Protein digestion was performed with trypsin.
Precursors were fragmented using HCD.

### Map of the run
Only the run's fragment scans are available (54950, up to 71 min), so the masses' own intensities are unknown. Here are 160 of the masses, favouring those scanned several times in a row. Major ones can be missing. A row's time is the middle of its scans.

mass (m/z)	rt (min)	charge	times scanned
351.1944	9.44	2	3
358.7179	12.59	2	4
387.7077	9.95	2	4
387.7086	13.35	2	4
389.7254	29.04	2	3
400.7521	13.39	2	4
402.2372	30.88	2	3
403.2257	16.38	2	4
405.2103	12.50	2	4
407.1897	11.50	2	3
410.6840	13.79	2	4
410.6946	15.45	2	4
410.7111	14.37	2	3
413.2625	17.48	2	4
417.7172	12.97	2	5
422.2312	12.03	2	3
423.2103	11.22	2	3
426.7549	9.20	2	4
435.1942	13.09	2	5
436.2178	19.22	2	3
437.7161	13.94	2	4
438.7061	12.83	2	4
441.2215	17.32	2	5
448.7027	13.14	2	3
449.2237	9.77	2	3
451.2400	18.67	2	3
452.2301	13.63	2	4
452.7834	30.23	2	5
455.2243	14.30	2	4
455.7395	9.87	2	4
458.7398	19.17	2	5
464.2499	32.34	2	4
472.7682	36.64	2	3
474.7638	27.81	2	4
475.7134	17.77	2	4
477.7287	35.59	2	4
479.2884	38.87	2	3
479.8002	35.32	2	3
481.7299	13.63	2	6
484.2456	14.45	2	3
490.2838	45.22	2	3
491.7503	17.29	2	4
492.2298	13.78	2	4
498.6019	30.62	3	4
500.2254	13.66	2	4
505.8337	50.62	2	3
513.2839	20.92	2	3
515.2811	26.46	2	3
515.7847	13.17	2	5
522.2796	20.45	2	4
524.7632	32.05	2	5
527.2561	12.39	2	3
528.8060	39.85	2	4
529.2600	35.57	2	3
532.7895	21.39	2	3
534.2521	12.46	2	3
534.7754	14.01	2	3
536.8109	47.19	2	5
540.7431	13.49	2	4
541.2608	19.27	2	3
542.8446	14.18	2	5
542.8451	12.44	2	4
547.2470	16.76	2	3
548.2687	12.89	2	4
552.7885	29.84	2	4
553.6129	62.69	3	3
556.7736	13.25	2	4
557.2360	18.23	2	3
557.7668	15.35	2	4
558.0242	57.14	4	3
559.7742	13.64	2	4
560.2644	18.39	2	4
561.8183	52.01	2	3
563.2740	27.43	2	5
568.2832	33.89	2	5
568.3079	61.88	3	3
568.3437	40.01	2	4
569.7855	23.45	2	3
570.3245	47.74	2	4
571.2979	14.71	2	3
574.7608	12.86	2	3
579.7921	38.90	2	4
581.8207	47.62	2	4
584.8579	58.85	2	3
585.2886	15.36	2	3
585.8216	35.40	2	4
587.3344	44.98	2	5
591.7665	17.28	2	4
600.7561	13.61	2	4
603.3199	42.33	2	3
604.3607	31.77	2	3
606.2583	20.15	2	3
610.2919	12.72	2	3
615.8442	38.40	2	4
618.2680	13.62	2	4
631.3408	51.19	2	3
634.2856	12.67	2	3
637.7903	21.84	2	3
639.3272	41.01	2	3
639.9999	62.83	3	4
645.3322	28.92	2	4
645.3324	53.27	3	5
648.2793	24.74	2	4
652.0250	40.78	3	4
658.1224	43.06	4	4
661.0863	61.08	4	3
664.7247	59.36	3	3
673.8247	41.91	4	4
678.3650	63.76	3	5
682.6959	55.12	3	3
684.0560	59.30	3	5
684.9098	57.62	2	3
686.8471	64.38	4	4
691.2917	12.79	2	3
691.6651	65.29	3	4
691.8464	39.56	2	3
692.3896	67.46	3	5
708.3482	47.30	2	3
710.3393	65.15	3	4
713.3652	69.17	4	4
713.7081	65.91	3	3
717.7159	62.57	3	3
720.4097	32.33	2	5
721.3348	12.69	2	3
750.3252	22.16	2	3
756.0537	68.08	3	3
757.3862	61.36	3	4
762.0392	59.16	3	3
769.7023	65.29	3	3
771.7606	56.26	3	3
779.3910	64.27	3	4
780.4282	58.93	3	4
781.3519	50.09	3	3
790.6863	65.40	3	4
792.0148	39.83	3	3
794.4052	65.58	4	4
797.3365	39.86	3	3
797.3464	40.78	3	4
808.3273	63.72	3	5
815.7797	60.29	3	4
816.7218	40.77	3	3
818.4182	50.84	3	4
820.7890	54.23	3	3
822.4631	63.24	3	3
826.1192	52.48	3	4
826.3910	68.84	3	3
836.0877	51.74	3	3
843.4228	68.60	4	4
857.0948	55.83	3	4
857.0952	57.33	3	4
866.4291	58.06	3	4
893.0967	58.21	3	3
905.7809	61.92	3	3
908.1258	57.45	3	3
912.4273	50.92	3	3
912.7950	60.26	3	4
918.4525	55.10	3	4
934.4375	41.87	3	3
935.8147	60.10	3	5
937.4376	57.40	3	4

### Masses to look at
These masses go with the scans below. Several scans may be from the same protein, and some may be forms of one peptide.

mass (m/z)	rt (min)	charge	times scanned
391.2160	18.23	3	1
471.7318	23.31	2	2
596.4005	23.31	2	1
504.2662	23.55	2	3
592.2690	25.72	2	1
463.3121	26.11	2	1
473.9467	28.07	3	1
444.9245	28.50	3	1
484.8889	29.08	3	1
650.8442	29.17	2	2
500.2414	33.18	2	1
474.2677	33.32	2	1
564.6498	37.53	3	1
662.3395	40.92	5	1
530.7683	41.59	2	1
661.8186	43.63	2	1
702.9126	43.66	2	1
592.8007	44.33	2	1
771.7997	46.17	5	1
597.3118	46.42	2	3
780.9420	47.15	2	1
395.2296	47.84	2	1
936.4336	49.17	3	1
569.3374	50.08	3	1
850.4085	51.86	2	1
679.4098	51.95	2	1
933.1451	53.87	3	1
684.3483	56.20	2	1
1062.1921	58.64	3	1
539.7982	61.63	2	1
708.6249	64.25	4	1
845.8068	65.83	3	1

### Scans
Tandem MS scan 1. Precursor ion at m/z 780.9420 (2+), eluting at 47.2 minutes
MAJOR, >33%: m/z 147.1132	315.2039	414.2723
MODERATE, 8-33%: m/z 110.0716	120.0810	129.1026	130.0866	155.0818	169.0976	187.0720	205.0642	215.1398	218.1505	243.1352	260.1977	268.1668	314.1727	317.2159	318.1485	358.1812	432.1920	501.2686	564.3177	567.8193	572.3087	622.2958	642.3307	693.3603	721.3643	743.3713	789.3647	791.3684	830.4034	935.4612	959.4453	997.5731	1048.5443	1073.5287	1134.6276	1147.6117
Interpreted peaks: 147.1132: y1, 260.1977: y2, 317.2159: y3, 414.2723: y4, 997.5731: y9, 1134.6276: y10, 567.8193: y10^2, 314.1727: b3, 564.3177: b5, 693.3603: b6, 935.4612: b8, 1048.5443: b9, 1147.6117: b10, 129.1026: y1-H2O, 130.0866: y1-NH3, 155.0818: int(PG), 268.1668: int(PGI), 110.0716: H immonium
Candidates: {"VDVLHEQNIVPGIK": "99%"}

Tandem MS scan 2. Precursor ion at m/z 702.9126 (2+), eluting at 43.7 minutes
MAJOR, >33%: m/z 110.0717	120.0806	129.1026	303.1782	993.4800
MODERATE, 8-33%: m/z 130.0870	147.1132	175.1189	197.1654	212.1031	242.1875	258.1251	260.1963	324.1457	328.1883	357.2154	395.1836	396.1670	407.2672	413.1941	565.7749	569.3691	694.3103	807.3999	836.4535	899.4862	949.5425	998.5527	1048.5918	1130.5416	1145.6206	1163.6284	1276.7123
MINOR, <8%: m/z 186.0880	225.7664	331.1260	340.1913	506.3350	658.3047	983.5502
Interpreted peaks: 147.1132: y1, 260.1963: y2, 407.2672: y3, 506.3350: y4, 836.4535: y7, 949.5425: y8, 1048.5918: y9, 1163.6284: y10, 1276.7123: y11, 242.1875: b2, 357.2154: b3, 569.3691: b5, 899.4862: b8, 998.5527: b9, 1145.6206: b10, 129.1026: y1-H2O, 130.0870: y1-NH3, 340.1913: b3-NH3, 328.1883: int(LDV), 331.1260: int(SNE), 120.0806: F immonium
Candidates: {"KLDVLSNEVFIK": "90%"}

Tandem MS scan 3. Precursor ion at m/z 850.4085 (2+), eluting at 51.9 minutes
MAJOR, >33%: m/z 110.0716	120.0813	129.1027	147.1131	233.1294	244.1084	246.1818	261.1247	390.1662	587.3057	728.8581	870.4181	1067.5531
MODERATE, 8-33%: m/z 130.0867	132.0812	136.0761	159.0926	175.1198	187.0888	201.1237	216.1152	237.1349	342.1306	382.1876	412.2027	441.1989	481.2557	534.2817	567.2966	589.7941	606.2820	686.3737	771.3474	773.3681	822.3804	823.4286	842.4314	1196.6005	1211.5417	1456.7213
Interpreted peaks: 147.1131: y1, 246.1818: y2, 587.3057: y5, 686.3737: y6, 823.4286: y7, 1067.5531: y9, 534.2817: y9^2, 1196.6005: y10, 1456.7213: y12, 728.8581: y12^2, 244.1084: b2, 129.1027: y1-H2O, 130.0867: y1-NH3, 589.7941: y10-H2O^2, 216.1152: a2, 233.1294: int(PY-CO), 237.1349: int(HV), 261.1247: int(PY), 342.1306: int(PED), 382.1876: int(PFH), 390.1662: int(PYE), 441.1989: int(VPED), 481.2557: int(PFHV), 771.3474: int(PYEPFH), 110.0716: H immonium, 120.0813: F immonium, 136.0761: Y immonium, 159.0926: W immonium
Candidates: {"GWPYEPFHVPEDVK": "99%"}

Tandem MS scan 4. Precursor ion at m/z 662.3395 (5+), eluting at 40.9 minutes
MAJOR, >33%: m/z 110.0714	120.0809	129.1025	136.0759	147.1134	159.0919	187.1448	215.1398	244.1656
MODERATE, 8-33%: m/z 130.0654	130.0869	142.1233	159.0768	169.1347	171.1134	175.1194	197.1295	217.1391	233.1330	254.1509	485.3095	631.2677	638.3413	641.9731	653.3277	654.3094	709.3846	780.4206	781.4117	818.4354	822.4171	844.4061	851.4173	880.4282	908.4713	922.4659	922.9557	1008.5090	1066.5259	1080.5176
Interpreted peaks: 147.1134: y1, 244.1656: y2, 638.3413: y5, 709.3846: y6, 780.4206: y7, 908.4713: y8, 215.1398: b2, 129.1025: y1-H2O, 130.0869: y1-NH3, 197.1295: b2-H2O, 254.1509: b3-H2O, 781.4117: b16-NH3^2, 187.1448: a2, 159.0768: int(TG), 110.0714: H immonium, 159.0919: W immonium
Candidates: {"ITGVSNNAASQHLATLSGHTGPVWQAAWAHPK": "60%", "another sequence or form": "40%"}

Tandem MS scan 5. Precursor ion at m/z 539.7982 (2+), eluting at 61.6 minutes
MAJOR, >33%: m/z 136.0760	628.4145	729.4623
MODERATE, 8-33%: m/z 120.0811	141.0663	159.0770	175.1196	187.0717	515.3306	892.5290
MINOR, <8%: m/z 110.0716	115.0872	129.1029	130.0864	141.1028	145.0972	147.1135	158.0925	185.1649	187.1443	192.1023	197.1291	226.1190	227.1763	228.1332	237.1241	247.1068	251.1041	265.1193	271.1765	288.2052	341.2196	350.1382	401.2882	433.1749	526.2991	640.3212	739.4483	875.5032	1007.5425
Interpreted peaks: 175.1196: y1, 288.2052: y2, 401.2882: y3, 515.3306: y4, 628.4145: y5, 729.4623: y6, 892.5290: y7, 187.0717: b2, 350.1382: b3, 158.0925: y1-NH3, 271.1765: y2-NH3, 875.5032: y7-NH3, 433.1749: b4-H2O, 159.0770: a2, 227.1763: int(LL), 228.1332: int(LN), 237.1241: int(YT-CO), 247.1068: int(YT-H2O), 265.1193: int(YT), 341.2196: int(LNL), 136.0760: Y immonium
Candidates: {"ADYTLNLLR": "99%"}

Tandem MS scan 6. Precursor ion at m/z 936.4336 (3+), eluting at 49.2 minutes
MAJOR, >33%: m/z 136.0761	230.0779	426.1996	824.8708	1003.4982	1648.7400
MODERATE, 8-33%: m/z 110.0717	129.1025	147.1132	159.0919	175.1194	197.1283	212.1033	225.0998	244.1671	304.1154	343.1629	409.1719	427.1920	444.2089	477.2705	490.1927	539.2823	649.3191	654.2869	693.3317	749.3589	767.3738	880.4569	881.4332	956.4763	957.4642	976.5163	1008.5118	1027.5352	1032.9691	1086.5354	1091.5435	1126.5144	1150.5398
Interpreted peaks: 147.1132: y1, 477.2705: y5, 649.3191: y7, 976.5163: y10, 1091.5435: y11, 1648.7400: y16, 824.8708: y16^2, 1032.9691: y20^2, 230.0779: b2, 343.1629: b3, 444.2089: b4, 129.1025: y1-H2O, 159.0919: y3-H2O^2, 426.1996: b4-H2O, 539.2823: b5-H2O, 304.1154: int(TSD), 490.1927: int(WTSD)
Candidates: {"DNLTLWTSDIPEDSEDAQKGDAATSK": "90%"}

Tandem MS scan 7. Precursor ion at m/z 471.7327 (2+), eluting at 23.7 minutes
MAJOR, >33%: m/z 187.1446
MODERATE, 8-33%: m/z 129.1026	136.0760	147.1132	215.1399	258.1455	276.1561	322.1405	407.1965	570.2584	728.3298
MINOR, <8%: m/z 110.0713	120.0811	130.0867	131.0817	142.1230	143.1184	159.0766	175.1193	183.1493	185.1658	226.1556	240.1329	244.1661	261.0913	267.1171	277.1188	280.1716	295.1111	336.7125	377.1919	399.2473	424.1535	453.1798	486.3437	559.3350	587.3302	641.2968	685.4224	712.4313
Interpreted peaks: 147.1132: y1, 276.1561: y2, 407.1965: y3, 570.2584: y4, 641.2968: y5, 728.3298: y6, 215.1399: b2, 129.1026: y1-H2O, 130.0867: y1-NH3, 258.1455: y2-H2O, 277.1188: y4-NH3^2, 187.1446: a2, 131.0817: int(SA-CO), 159.0766: int(SA), 261.0913: int(ME), 267.1171: int(YM-CO), 295.1111: int(YM), 322.1405: int(SAY), 424.1535: int(YME), 453.1798: int(SAYM), 136.0760: Y immonium
Candidates: {"TLSAYMEK": "80%", "TLSAFM[Oxidation]EK": "20%"}
Another sequence also explains some of the peaks.

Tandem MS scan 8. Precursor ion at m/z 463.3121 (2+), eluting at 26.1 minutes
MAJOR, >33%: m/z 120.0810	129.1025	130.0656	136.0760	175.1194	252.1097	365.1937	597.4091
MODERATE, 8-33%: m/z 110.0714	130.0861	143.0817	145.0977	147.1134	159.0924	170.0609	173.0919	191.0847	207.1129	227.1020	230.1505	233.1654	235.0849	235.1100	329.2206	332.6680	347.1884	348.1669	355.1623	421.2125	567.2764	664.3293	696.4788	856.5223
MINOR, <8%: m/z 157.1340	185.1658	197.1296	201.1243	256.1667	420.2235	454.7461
Interpreted peaks: 175.1194: y1, 597.4091: y5, 696.4788: y6, 230.1505: b2, 329.2206: b3
Candidates: {"TKVPVLLR": "40%", "another sequence or form": "60%"}

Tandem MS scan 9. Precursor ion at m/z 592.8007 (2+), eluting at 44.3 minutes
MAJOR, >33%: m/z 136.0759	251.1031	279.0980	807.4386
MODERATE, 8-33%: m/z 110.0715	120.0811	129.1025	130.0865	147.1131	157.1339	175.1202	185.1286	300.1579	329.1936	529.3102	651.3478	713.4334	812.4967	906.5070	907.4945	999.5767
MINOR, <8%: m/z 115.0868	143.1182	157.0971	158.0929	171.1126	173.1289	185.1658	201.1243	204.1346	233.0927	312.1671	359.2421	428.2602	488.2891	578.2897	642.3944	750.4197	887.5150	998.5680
Interpreted peaks: 175.1202: y1, 359.2421: y3, 488.2891: y4, 651.3478: y5, 750.4197: y6, 807.4386: y7, 906.5070: y8, 279.0980: b2, 158.0929: y1-NH3, 251.1031: a2, 129.1025: int(VG-CO), 157.0971: int(VG), 136.0759: Y immonium
Candidates: {"DYVGVYEAIR": "99%"}
Probably mixed in: LADAVGLTLGPR, charge 2, m/z 591.85; its peaks: 185.1286: b2, 300.1579: b3, 329.1936: y3, 713.4334: y7, 812.4967: y8, 998.5680: y10

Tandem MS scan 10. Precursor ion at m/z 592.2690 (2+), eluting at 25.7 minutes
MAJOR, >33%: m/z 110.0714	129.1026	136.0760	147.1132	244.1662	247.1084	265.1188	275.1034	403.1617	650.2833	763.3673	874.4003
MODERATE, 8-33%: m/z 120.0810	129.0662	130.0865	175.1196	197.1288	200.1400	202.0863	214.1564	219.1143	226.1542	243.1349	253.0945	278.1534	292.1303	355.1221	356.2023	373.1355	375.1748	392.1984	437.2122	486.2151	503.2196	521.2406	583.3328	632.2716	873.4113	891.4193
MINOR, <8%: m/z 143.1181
Interpreted peaks: 147.1132: y1, 278.1534: y2, 392.1984: y3, 521.2406: y4, 650.2833: y5, 763.3673: y6, 891.4193: y7, 129.1026: y1-H2O, 130.0865: y1-NH3, 375.1748: y3-NH3, 632.2716: y5-H2O, 873.4113: y7-H2O, 874.4003: y7-NH3, 437.2122: y7-H2O^2, 275.1034: b2-H2O, 403.1617: b3-H2O, 265.1188: a2, 243.1349: int(IE), 292.1303: int(YQ), 373.1355: int(EEN), 136.0760: Y immonium
Candidates: {"EYQIEENMK": "99%"}

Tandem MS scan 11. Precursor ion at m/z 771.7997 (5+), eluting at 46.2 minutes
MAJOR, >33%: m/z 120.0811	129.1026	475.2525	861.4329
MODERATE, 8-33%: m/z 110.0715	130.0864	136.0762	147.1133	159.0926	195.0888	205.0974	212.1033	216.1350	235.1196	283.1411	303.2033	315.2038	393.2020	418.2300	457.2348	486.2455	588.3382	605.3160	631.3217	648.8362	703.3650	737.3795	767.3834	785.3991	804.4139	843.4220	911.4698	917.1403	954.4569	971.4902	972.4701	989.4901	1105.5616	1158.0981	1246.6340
Interpreted peaks: none made
Candidates: not identified

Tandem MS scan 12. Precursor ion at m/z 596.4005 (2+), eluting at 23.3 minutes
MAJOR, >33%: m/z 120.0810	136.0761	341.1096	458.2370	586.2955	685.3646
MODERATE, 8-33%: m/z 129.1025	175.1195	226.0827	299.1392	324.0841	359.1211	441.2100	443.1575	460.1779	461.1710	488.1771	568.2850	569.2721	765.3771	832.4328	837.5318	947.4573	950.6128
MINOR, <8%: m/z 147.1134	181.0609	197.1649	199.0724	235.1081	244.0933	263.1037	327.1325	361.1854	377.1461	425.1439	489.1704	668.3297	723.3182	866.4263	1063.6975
Interpreted peaks: 147.1134: y1, 837.5318: y8, 950.6128: y9, 1063.6975: y10, 129.1025: y1-H2O
Candidates: {"KLLPLRPGVAK": "90%"}
Probably mixed in: ENDFVQPGER, charge 2, m/z 595.77; its peaks: 175.1195: y1, 244.0933: b2, 359.1211: b3, 361.1854: y3, 458.2370: y4, 586.2955: y5, 685.3646: y6, 832.4328: y7, 947.4573: y8

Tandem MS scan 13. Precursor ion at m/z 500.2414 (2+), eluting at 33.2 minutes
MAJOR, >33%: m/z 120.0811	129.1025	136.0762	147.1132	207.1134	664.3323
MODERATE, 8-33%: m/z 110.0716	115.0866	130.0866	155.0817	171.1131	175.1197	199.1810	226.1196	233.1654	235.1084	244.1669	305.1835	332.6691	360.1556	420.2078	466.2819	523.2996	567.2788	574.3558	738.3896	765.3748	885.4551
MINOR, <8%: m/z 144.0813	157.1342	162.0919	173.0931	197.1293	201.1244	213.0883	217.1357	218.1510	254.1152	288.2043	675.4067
Interpreted peaks: 147.1132: y1, 218.1510: y2, 305.1835: y3, 420.2078: y4, 567.2788: y5, 664.3323: y6, 332.6691: y6^2, 765.3748: y7, 235.1084: b2, 129.1025: y1-H2O, 130.0866: y1-NH3, 201.1244: y2-NH3, 207.1134: a2, 360.1556: int(PFD), 120.0811: F immonium
Candidates: {"SFTPFDSAK": "99%"}

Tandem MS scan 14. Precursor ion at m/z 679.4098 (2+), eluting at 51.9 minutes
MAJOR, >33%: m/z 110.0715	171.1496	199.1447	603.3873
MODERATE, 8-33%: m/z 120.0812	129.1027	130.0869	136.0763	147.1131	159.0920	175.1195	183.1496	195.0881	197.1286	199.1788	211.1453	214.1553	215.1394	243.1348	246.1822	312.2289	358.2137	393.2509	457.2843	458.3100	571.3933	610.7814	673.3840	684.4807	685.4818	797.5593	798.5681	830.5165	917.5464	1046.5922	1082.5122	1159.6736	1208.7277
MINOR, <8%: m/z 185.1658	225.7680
Interpreted peaks: 147.1131: y1, 246.1822: y2, 393.2509: y3, 603.3873: y5, 830.5165: y8, 917.5464: y9, 1046.5922: y10, 1159.6736: y11, 199.1447: b2, 312.2289: b3, 129.1027: y1-H2O, 130.0869: y1-NH3, 171.1496: a2, 183.1496: int(PI-CO), 197.1286: int(VP), 211.1453: int(PI), 215.1394: int(IE-CO), 243.1348: int(IE), 358.2137: int(PIF), 457.2843: int(VPIF), 120.0812: F immonium
Candidates: {"VVIESGAVPIFVK": "99%"}

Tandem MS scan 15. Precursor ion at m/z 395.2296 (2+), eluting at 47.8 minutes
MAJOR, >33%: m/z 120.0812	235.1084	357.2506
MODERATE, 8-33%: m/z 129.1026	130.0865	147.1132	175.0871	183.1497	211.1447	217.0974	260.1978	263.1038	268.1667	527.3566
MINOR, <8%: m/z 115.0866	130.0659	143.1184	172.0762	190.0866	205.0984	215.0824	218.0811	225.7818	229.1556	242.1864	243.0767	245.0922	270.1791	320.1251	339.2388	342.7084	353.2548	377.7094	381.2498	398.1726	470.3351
Interpreted peaks: 147.1132: y1, 260.1978: y2, 357.2506: y3, 470.3351: y4, 527.3566: y5, 263.1038: b2, 320.1251: b3, 129.1026: y1-H2O, 130.0865: y1-NH3, 242.1864: y2-H2O, 339.2388: y3-H2O, 245.0922: b2-H2O, 235.1084: a2, 183.1497: int(LP-CO), 205.0984: int(FG), 211.1447: int(LP), 268.1667: int(GLP), 381.2498: int(GLPL), 120.0812: F immonium
Candidates: {"DFGLPLK": "90%", "FDGIPLK": "5%"}
Another sequence also explains some of the peaks.

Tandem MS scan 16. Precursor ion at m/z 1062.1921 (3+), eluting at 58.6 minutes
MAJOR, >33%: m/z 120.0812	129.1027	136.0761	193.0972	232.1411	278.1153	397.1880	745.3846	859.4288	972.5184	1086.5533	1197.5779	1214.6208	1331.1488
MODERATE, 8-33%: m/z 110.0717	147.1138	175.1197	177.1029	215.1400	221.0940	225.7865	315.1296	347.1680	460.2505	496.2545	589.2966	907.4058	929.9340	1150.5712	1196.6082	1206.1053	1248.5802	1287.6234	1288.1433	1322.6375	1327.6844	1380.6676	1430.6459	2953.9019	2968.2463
Interpreted peaks: 175.1197: y1, 232.1411: y2, 347.1680: y3, 460.2505: y4, 589.2966: y5, 745.3846: y7, 859.4288: y8, 972.5184: y9, 1086.5533: y10, 1214.6208: y11, 1327.6844: y12, 1206.1053: y21^2, 1287.6234: y22^2, 1331.1488: y23^2, 1380.6676: y24^2, 221.0940: b2, 278.1153: b3, 1430.6459: b12, 1196.6082: y11-H2O, 1197.5779: y11-NH3, 1322.6375: y23-NH3^2, 193.0972: a2, 315.1296: int(ENA), 120.0812: F immonium, 136.0761: Y immonium
Candidates: {"GYGFVSYENREQLENALQNLNGVELDGR": "90%"}

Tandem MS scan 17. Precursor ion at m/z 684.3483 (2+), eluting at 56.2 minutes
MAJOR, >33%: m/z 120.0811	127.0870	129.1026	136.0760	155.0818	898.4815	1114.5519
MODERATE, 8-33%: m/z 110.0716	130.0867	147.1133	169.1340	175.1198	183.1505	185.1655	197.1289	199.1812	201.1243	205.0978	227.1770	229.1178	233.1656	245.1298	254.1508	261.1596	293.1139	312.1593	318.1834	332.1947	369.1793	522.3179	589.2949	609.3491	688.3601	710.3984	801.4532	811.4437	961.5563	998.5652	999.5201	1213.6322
Interpreted peaks: 175.1198: y1, 522.3179: y4, 609.3491: y5, 710.3984: y6, 811.4437: y7, 898.4815: y8, 999.5201: y9, 1114.5519: y10, 1213.6322: y11, 155.0818: b2, 254.1508: b3, 369.1793: b4, 127.0870: a2, 169.1340: int(PV-CO), 197.1289: int(PV), 312.1593: int(PVD), 110.0716: H immonium
Candidates: {"GPVDTSTTSPIHR": "99%"}

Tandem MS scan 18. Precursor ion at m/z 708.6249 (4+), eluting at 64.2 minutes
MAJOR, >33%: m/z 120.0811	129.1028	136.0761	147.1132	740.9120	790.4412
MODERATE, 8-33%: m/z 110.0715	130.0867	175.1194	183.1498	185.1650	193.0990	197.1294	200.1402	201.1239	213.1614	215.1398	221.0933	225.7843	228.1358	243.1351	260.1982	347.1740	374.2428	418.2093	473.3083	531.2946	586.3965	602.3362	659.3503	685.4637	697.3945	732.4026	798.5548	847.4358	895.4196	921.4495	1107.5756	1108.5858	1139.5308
Interpreted peaks: 147.1132: y1, 260.1982: y2, 374.2428: y3, 473.3083: y4, 586.3965: y5, 685.4637: y6, 798.5548: y7, 697.3945: y13^2, 740.9120: y14^2, 790.4412: y15^2, 347.1740: b3, 418.2093: b4, 531.2946: b5, 602.3362: b6, 659.3503: b7, 1139.5308: b11, 129.1028: y1-H2O, 130.0867: y1-NH3, 732.4026: y14-NH3^2, 185.1650: int(LV-CO), 193.0990: int(GY-CO), 200.1402: int(NL-CO), 213.1614: int(LV), 215.1398: int(EL-CO), 221.0933: int(GY), 228.1358: int(NL), 243.1351: int(EL), 110.0715: H immonium, 120.0811: F immonium, 136.0761: Y immonium
Candidates: {"FAQALAGMGYELVSGGTENHLVLVNLK": "99%"}

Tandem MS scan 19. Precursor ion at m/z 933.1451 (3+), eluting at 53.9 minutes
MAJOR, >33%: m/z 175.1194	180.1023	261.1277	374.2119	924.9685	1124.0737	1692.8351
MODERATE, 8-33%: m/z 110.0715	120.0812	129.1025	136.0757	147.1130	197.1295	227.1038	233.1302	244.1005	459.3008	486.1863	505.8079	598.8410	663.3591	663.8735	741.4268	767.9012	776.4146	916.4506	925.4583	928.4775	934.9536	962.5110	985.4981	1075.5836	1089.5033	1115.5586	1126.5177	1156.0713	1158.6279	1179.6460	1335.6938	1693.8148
Interpreted peaks: 175.1194: y1, 962.5110: y10, 1075.5836: y11, 928.4775: y18^2, 985.4981: y19^2, 1156.0713: y22^2, 261.1277: b2, 374.2119: b3, 197.1295: b2-CH4SO, 233.1302: a2, 227.1038: int(PE), 110.0715: H immonium, 120.0812: F immonium
Candidates: {"IM[Oxidation]LLPEDNLNATHIMIGTGTGVAPFR": "90%"}

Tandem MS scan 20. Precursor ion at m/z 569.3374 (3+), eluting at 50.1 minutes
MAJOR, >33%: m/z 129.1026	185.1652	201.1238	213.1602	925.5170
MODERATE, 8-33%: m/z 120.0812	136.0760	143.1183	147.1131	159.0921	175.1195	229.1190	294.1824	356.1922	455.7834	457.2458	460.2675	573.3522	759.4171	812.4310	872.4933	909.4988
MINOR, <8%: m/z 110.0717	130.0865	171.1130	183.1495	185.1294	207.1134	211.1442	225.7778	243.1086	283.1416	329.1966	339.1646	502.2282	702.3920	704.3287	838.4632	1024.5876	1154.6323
Interpreted peaks: 175.1195: y1, 460.2675: y3, 573.3522: y4, 702.3920: y5, 759.4171: y6, 872.4933: y7, 1154.6323: y10, 159.0921: W immonium
Candidates: {"LKPLPPGQLGEIWVR picked at isotope +3": "85%", "another sequence or form": "15%"}

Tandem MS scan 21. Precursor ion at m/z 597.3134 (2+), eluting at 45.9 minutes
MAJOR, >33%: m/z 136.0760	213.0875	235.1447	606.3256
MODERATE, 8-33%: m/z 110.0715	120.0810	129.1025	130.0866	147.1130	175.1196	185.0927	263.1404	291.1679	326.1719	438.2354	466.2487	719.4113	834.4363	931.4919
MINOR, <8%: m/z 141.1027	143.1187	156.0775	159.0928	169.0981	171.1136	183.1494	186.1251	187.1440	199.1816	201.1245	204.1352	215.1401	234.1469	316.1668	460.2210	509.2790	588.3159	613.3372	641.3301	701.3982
Interpreted peaks: 147.1130: y1, 234.1469: y2, 291.1679: y3, 438.2354: y4, 509.2790: y5, 606.3256: y6, 719.4113: y7, 834.4363: y8, 931.4919: y9, 466.2487: y9^2, 263.1404: b2, 129.1025: y1-H2O, 130.0866: y1-NH3, 701.3982: y7-H2O, 235.1447: a2, 588.3159: parent-H2O^2, 141.1027: int(PA-CO), 169.0981: int(PA), 185.0927: int(PD-CO), 213.0875: int(PD), 316.1668: int(PAF), 326.1719: int(PDL), 460.2210: int(PAFGS), 641.3301: int(PDLPAF), 120.0810: F immonium, 136.0760: Y immonium
Candidates: {"YVPDLPAFGSK": "99%"}

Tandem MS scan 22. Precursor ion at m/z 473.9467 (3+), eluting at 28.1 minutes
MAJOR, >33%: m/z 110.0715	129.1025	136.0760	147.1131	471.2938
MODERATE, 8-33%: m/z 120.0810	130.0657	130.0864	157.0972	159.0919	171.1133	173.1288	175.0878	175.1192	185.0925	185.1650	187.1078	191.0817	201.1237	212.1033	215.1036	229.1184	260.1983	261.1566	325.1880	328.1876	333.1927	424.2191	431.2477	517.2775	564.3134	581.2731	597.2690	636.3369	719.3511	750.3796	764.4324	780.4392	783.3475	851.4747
Interpreted peaks: 147.1131: y1, 260.1983: y2, 471.2938: y4, 780.4392: y7, 851.4747: y8, 129.1025: y1-H2O, 130.0864: y1-NH3, 325.1880: int(PNL), 328.1876: int(LDV), 110.0715: H immonium
Candidates: {"KLDVLAATHPNLK": "90%"}

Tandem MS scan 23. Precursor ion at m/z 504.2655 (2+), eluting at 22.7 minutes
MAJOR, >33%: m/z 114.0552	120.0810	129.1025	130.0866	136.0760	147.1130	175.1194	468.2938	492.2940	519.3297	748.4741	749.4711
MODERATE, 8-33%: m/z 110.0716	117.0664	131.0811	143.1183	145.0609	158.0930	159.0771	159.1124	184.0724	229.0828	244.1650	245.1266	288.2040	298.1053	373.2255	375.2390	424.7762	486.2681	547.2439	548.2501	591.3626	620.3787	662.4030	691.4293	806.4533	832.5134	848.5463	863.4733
Interpreted peaks: 175.1194: y1, 492.2940: y4, 591.3626: y5, 662.4030: y6, 806.4533: y8, 863.4733: y9, 145.0609: b2, 158.0930: y1-NH3, 184.0724: b3-H2O, 117.0664: a2, 120.0810: F immonium
Candidates: {"GSGGSAVFVAR": "99%"}

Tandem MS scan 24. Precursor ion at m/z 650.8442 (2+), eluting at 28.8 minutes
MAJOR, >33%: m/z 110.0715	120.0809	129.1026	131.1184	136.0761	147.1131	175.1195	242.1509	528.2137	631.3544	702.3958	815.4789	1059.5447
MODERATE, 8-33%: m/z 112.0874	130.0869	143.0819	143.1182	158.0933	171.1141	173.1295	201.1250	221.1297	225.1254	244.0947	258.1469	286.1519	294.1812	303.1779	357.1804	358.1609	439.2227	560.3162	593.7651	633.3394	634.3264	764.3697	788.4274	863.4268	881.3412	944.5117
Interpreted peaks: 175.1195: y1, 560.3162: y5, 631.3544: y6, 702.3958: y7, 815.4789: y8, 944.5117: y9, 1059.5447: y10, 242.1509: b2, 357.1804: b3, 158.0933: y1-NH3, 225.1254: b2-NH3, 358.1609: int(DEI), 112.0874: R-NH3 immonium
Candidates: {"LQDEIAASQGIR": "99%"}

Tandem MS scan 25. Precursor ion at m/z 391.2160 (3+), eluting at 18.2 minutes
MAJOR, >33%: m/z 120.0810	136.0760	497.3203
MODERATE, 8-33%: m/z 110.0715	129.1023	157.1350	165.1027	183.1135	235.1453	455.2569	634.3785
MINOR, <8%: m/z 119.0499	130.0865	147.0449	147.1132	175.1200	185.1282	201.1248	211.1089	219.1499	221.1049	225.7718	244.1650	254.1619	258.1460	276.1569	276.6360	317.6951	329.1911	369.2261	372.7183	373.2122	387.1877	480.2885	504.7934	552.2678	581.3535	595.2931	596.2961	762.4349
Interpreted peaks: 147.1132: y1, 244.1650: y2, 497.3203: y4, 634.3785: y5, 317.6951: y5^2, 762.4349: y6, 455.2569: y7^2, 504.7934: y8^2, 129.1023: y1-H2O, 130.0865: y1-NH3, 480.2885: y4-NH3, 373.2122: y6-NH3^2, 235.1453: a2, 254.1619: int(PR), 110.0715: H immonium, 120.0810: F immonium, 136.0760: Y immonium
Candidates: {"YVFQHPRPK": "99%"}

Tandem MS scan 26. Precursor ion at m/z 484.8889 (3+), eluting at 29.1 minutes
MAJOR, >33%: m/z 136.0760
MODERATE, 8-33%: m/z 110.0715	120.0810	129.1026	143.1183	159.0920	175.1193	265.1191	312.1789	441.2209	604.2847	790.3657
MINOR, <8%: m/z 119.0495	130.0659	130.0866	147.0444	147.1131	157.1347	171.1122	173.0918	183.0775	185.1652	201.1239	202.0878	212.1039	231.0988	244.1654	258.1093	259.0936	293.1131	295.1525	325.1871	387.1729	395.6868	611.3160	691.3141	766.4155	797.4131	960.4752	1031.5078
Interpreted peaks: 175.1193: y1, 312.1789: y2, 441.2209: y3, 604.2847: y4, 790.3657: y5, 395.6868: y5^2, 960.4752: y7, 1031.5078: y8, 293.1131: b2, 295.1525: y2-NH3, 387.1729: y5-NH3^2, 265.1191: a2, 143.1183: int(GI-CO), 171.1122: int(GI), 231.0988: int(EE-CO), 258.1093: int(EAG), 259.0936: int(EE), 110.0715: H immonium, 136.0760: Y immonium, 159.0920: W immonium
Candidates: {"YEEAGIWYEHR": "99%"}

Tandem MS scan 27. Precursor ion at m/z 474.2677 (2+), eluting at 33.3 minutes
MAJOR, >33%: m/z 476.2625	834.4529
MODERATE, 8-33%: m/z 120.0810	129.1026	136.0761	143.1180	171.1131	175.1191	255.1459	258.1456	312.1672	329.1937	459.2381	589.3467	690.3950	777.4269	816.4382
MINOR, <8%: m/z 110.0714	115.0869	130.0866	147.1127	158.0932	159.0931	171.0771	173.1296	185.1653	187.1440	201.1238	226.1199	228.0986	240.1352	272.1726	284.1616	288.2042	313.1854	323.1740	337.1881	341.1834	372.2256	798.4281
Interpreted peaks: 175.1191: y1, 272.1726: y2, 329.1937: y3, 476.2625: y4, 589.3467: y5, 690.3950: y6, 777.4269: y7, 834.4529: y8, 171.1131: b2, 258.1456: b3, 158.0932: y1-NH3, 255.1459: y2-NH3, 312.1672: y3-NH3, 459.2381: y4-NH3, 337.1881: y6-NH3^2, 816.4382: y8-H2O, 240.1352: b3-H2O, 341.1834: b4-H2O, 143.1180: a2, 120.0810: F immonium
Candidates: {"IGSTIFGPR": "99%"}

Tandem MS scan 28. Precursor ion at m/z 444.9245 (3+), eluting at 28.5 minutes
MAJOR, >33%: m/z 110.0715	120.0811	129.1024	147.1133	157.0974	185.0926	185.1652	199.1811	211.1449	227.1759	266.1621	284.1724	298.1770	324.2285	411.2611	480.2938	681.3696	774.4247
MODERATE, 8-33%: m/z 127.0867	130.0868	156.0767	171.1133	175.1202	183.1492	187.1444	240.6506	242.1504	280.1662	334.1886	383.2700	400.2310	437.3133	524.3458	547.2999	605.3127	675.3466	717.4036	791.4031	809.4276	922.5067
Interpreted peaks: 147.1133: y1, 284.1724: y2, 480.2938: y4, 240.6506: y4^2, 681.3696: y6, 809.4276: y7, 922.5067: y8, 185.0926: b2, 298.1770: b3, 411.2611: b4, 524.3458: b5, 129.1024: y1-H2O, 130.0868: y1-NH3, 266.1621: y2-H2O, 280.1662: b3-H2O, 157.0974: a2, 183.1492: int(PL-CO), 199.1811: int(LL-CO), 211.1449: int(PL), 227.1759: int(LL), 242.1504: int(LQ), 324.2285: int(PLL), 334.1886: int(PVH), 437.3133: int(PLLL), 110.0715: H immonium
Candidates: {"SPLLLQSNPVHK": "99%"}

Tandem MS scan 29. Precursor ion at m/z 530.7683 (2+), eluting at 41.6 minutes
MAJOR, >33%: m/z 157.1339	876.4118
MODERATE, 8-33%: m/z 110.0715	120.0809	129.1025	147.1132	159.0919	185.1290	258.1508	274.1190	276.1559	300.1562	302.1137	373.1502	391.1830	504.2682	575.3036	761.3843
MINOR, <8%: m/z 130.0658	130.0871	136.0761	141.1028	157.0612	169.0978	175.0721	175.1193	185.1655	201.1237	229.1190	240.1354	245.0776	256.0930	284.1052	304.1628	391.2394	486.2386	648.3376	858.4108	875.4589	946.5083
Interpreted peaks: 147.1132: y1, 276.1559: y2, 391.1830: y3, 504.2682: y4, 575.3036: y5, 761.3843: y6, 876.4118: y7, 185.1290: b2, 300.1562: b3, 486.2386: b4, 129.1025: y1-H2O, 130.0871: y1-NH3, 157.1339: a2, 201.1237: int(LD-CO), 229.1190: int(LD), 245.0776: int(DE), 274.1190: int(DW-CO), 302.1137: int(DW), 373.1502: int(DWA), 159.0919: W immonium
Candidates: {"ALDWALDEK": "99%"}

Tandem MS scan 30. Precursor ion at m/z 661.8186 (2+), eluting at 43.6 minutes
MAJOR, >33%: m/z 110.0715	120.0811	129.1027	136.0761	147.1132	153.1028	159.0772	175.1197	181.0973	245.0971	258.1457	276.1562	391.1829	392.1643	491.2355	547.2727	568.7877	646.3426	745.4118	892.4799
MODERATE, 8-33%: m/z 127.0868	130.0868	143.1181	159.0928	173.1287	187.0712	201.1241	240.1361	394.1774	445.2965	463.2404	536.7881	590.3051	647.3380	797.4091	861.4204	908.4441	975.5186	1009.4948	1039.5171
Interpreted peaks: 147.1132: y1, 276.1562: y2, 391.1829: y3, 547.2727: y5, 646.3426: y6, 745.4118: y7, 892.4799: y8, 1039.5171: y9, 568.7877: y10^2, 187.0712: b2, 129.1027: y1-H2O, 130.0868: y1-NH3, 258.1457: y2-H2O, 975.5186: y9-CH4SO, 536.7881: y10-CH4SO^2, 159.0772: a2, 245.0971: int(PM[Oxidation]), 392.1643: int(PM[Oxidation]F), 394.1774: int(M[Oxidation]FV), 491.2355: int(PM[Oxidation]FV), 590.3051: int(PM[Oxidation]FVV), 120.0811: F immonium
Candidates: {"DAPM[Oxidation]FVVGVN[Deamidated]EK": "99%"}

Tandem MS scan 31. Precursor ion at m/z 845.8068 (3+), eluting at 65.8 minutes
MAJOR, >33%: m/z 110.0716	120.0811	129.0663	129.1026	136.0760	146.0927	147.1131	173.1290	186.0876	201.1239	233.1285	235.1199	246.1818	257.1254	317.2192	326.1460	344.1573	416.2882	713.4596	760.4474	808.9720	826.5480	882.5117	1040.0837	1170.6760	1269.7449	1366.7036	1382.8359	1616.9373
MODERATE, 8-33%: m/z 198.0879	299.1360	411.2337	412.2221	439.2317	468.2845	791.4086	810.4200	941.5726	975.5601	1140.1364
Interpreted peaks: 147.1131: y1, 246.1818: y2, 317.2192: y3, 416.2882: y4, 713.4596: y7, 826.5480: y8, 941.5726: y9, 1170.6760: y11, 1269.7449: y12, 1382.8359: y13, 760.4474: y14^2, 1616.9373: y15, 808.9720: y15^2, 882.5117: y16^2, 975.5601: y18^2, 1040.0837: y19^2, 1140.1364: y21^2, 129.0663: b2, 257.1254: b3, 344.1573: b4, 129.1026: y1-H2O, 326.1460: b4-H2O, 439.2317: b5-H2O, 173.1290: int(SI-CO), 186.0876: int(GQ), 201.1239: int(SI), 235.1199: int(PH), 468.2845: int(PSLVA), 110.0716: H immonium, 120.0811: F immonium
Candidates: {"AGQSIESVFPHLVTQDLPSLVAVK": "90%"}

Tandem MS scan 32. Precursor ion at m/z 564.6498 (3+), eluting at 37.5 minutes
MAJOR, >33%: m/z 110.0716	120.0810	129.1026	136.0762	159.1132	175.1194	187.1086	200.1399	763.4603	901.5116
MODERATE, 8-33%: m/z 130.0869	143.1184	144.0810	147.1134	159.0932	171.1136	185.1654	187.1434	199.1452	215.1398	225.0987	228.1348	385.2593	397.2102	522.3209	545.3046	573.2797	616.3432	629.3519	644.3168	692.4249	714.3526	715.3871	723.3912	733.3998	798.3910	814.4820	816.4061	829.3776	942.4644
Interpreted peaks: 175.1194: y1, 385.2593: y3, 522.3209: y4, 692.4249: y6, 763.4603: y7, 573.2797: b5, 644.3168: b6, 816.4061: b8, 798.3910: b8-H2O, 110.0716: H immonium
Candidates: {"RAVMDAATIAGLHPLR": "99%"}

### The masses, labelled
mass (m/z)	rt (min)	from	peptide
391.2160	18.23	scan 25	YVFQHPRPK
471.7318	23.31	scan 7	TLSAYMEK (uncertain)
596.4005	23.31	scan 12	KLLPLRPGVAK
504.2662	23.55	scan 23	GSGGSAVFVAR
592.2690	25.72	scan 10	EYQIEENMK
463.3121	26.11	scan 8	TKVPVLLR (only a guess)
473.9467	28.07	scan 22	KLDVLAATHPNLK
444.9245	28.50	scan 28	SPLLLQSNPVHK
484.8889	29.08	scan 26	YEEAGIWYEHR
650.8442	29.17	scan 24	LQDEIAASQGIR
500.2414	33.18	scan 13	SFTPFDSAK
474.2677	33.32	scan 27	IGSTIFGPR
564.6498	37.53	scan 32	RAVMDAATIAGLHPLR
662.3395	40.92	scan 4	ITGVSNNAASQHLATLSGHTGPVWQAAWAHPK (uncertain)
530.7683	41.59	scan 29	ALDWALDEK
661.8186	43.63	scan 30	DAPM[Oxidation]FVVGVN[Deamidated]EK
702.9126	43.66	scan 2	KLDVLSNEVFIK
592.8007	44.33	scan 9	DYVGVYEAIR
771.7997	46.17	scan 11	not assigned
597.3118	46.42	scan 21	YVPDLPAFGSK
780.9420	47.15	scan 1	VDVLHEQNIVPGIK
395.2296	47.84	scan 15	DFGLPLK
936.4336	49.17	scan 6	DNLTLWTSDIPEDSEDAQKGDAATSK
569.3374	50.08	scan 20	LKPLPPGQLGEIWVR picked at isotope +3
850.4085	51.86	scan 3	GWPYEPFHVPEDVK
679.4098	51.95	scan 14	VVIESGAVPIFVK
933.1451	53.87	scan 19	IM[Oxidation]LLPEDNLNATHIMIGTGTGVAPFR
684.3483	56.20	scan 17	GPVDTSTTSPIHR
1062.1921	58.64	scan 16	GYGFVSYENREQLENALQNLNGVELDGR
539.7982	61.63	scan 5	ADYTLNLLR
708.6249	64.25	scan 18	FAQALAGMGYELVSGGTENHLVLVNLK
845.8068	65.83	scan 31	AGQSIESVFPHLVTQDLPSLVAVK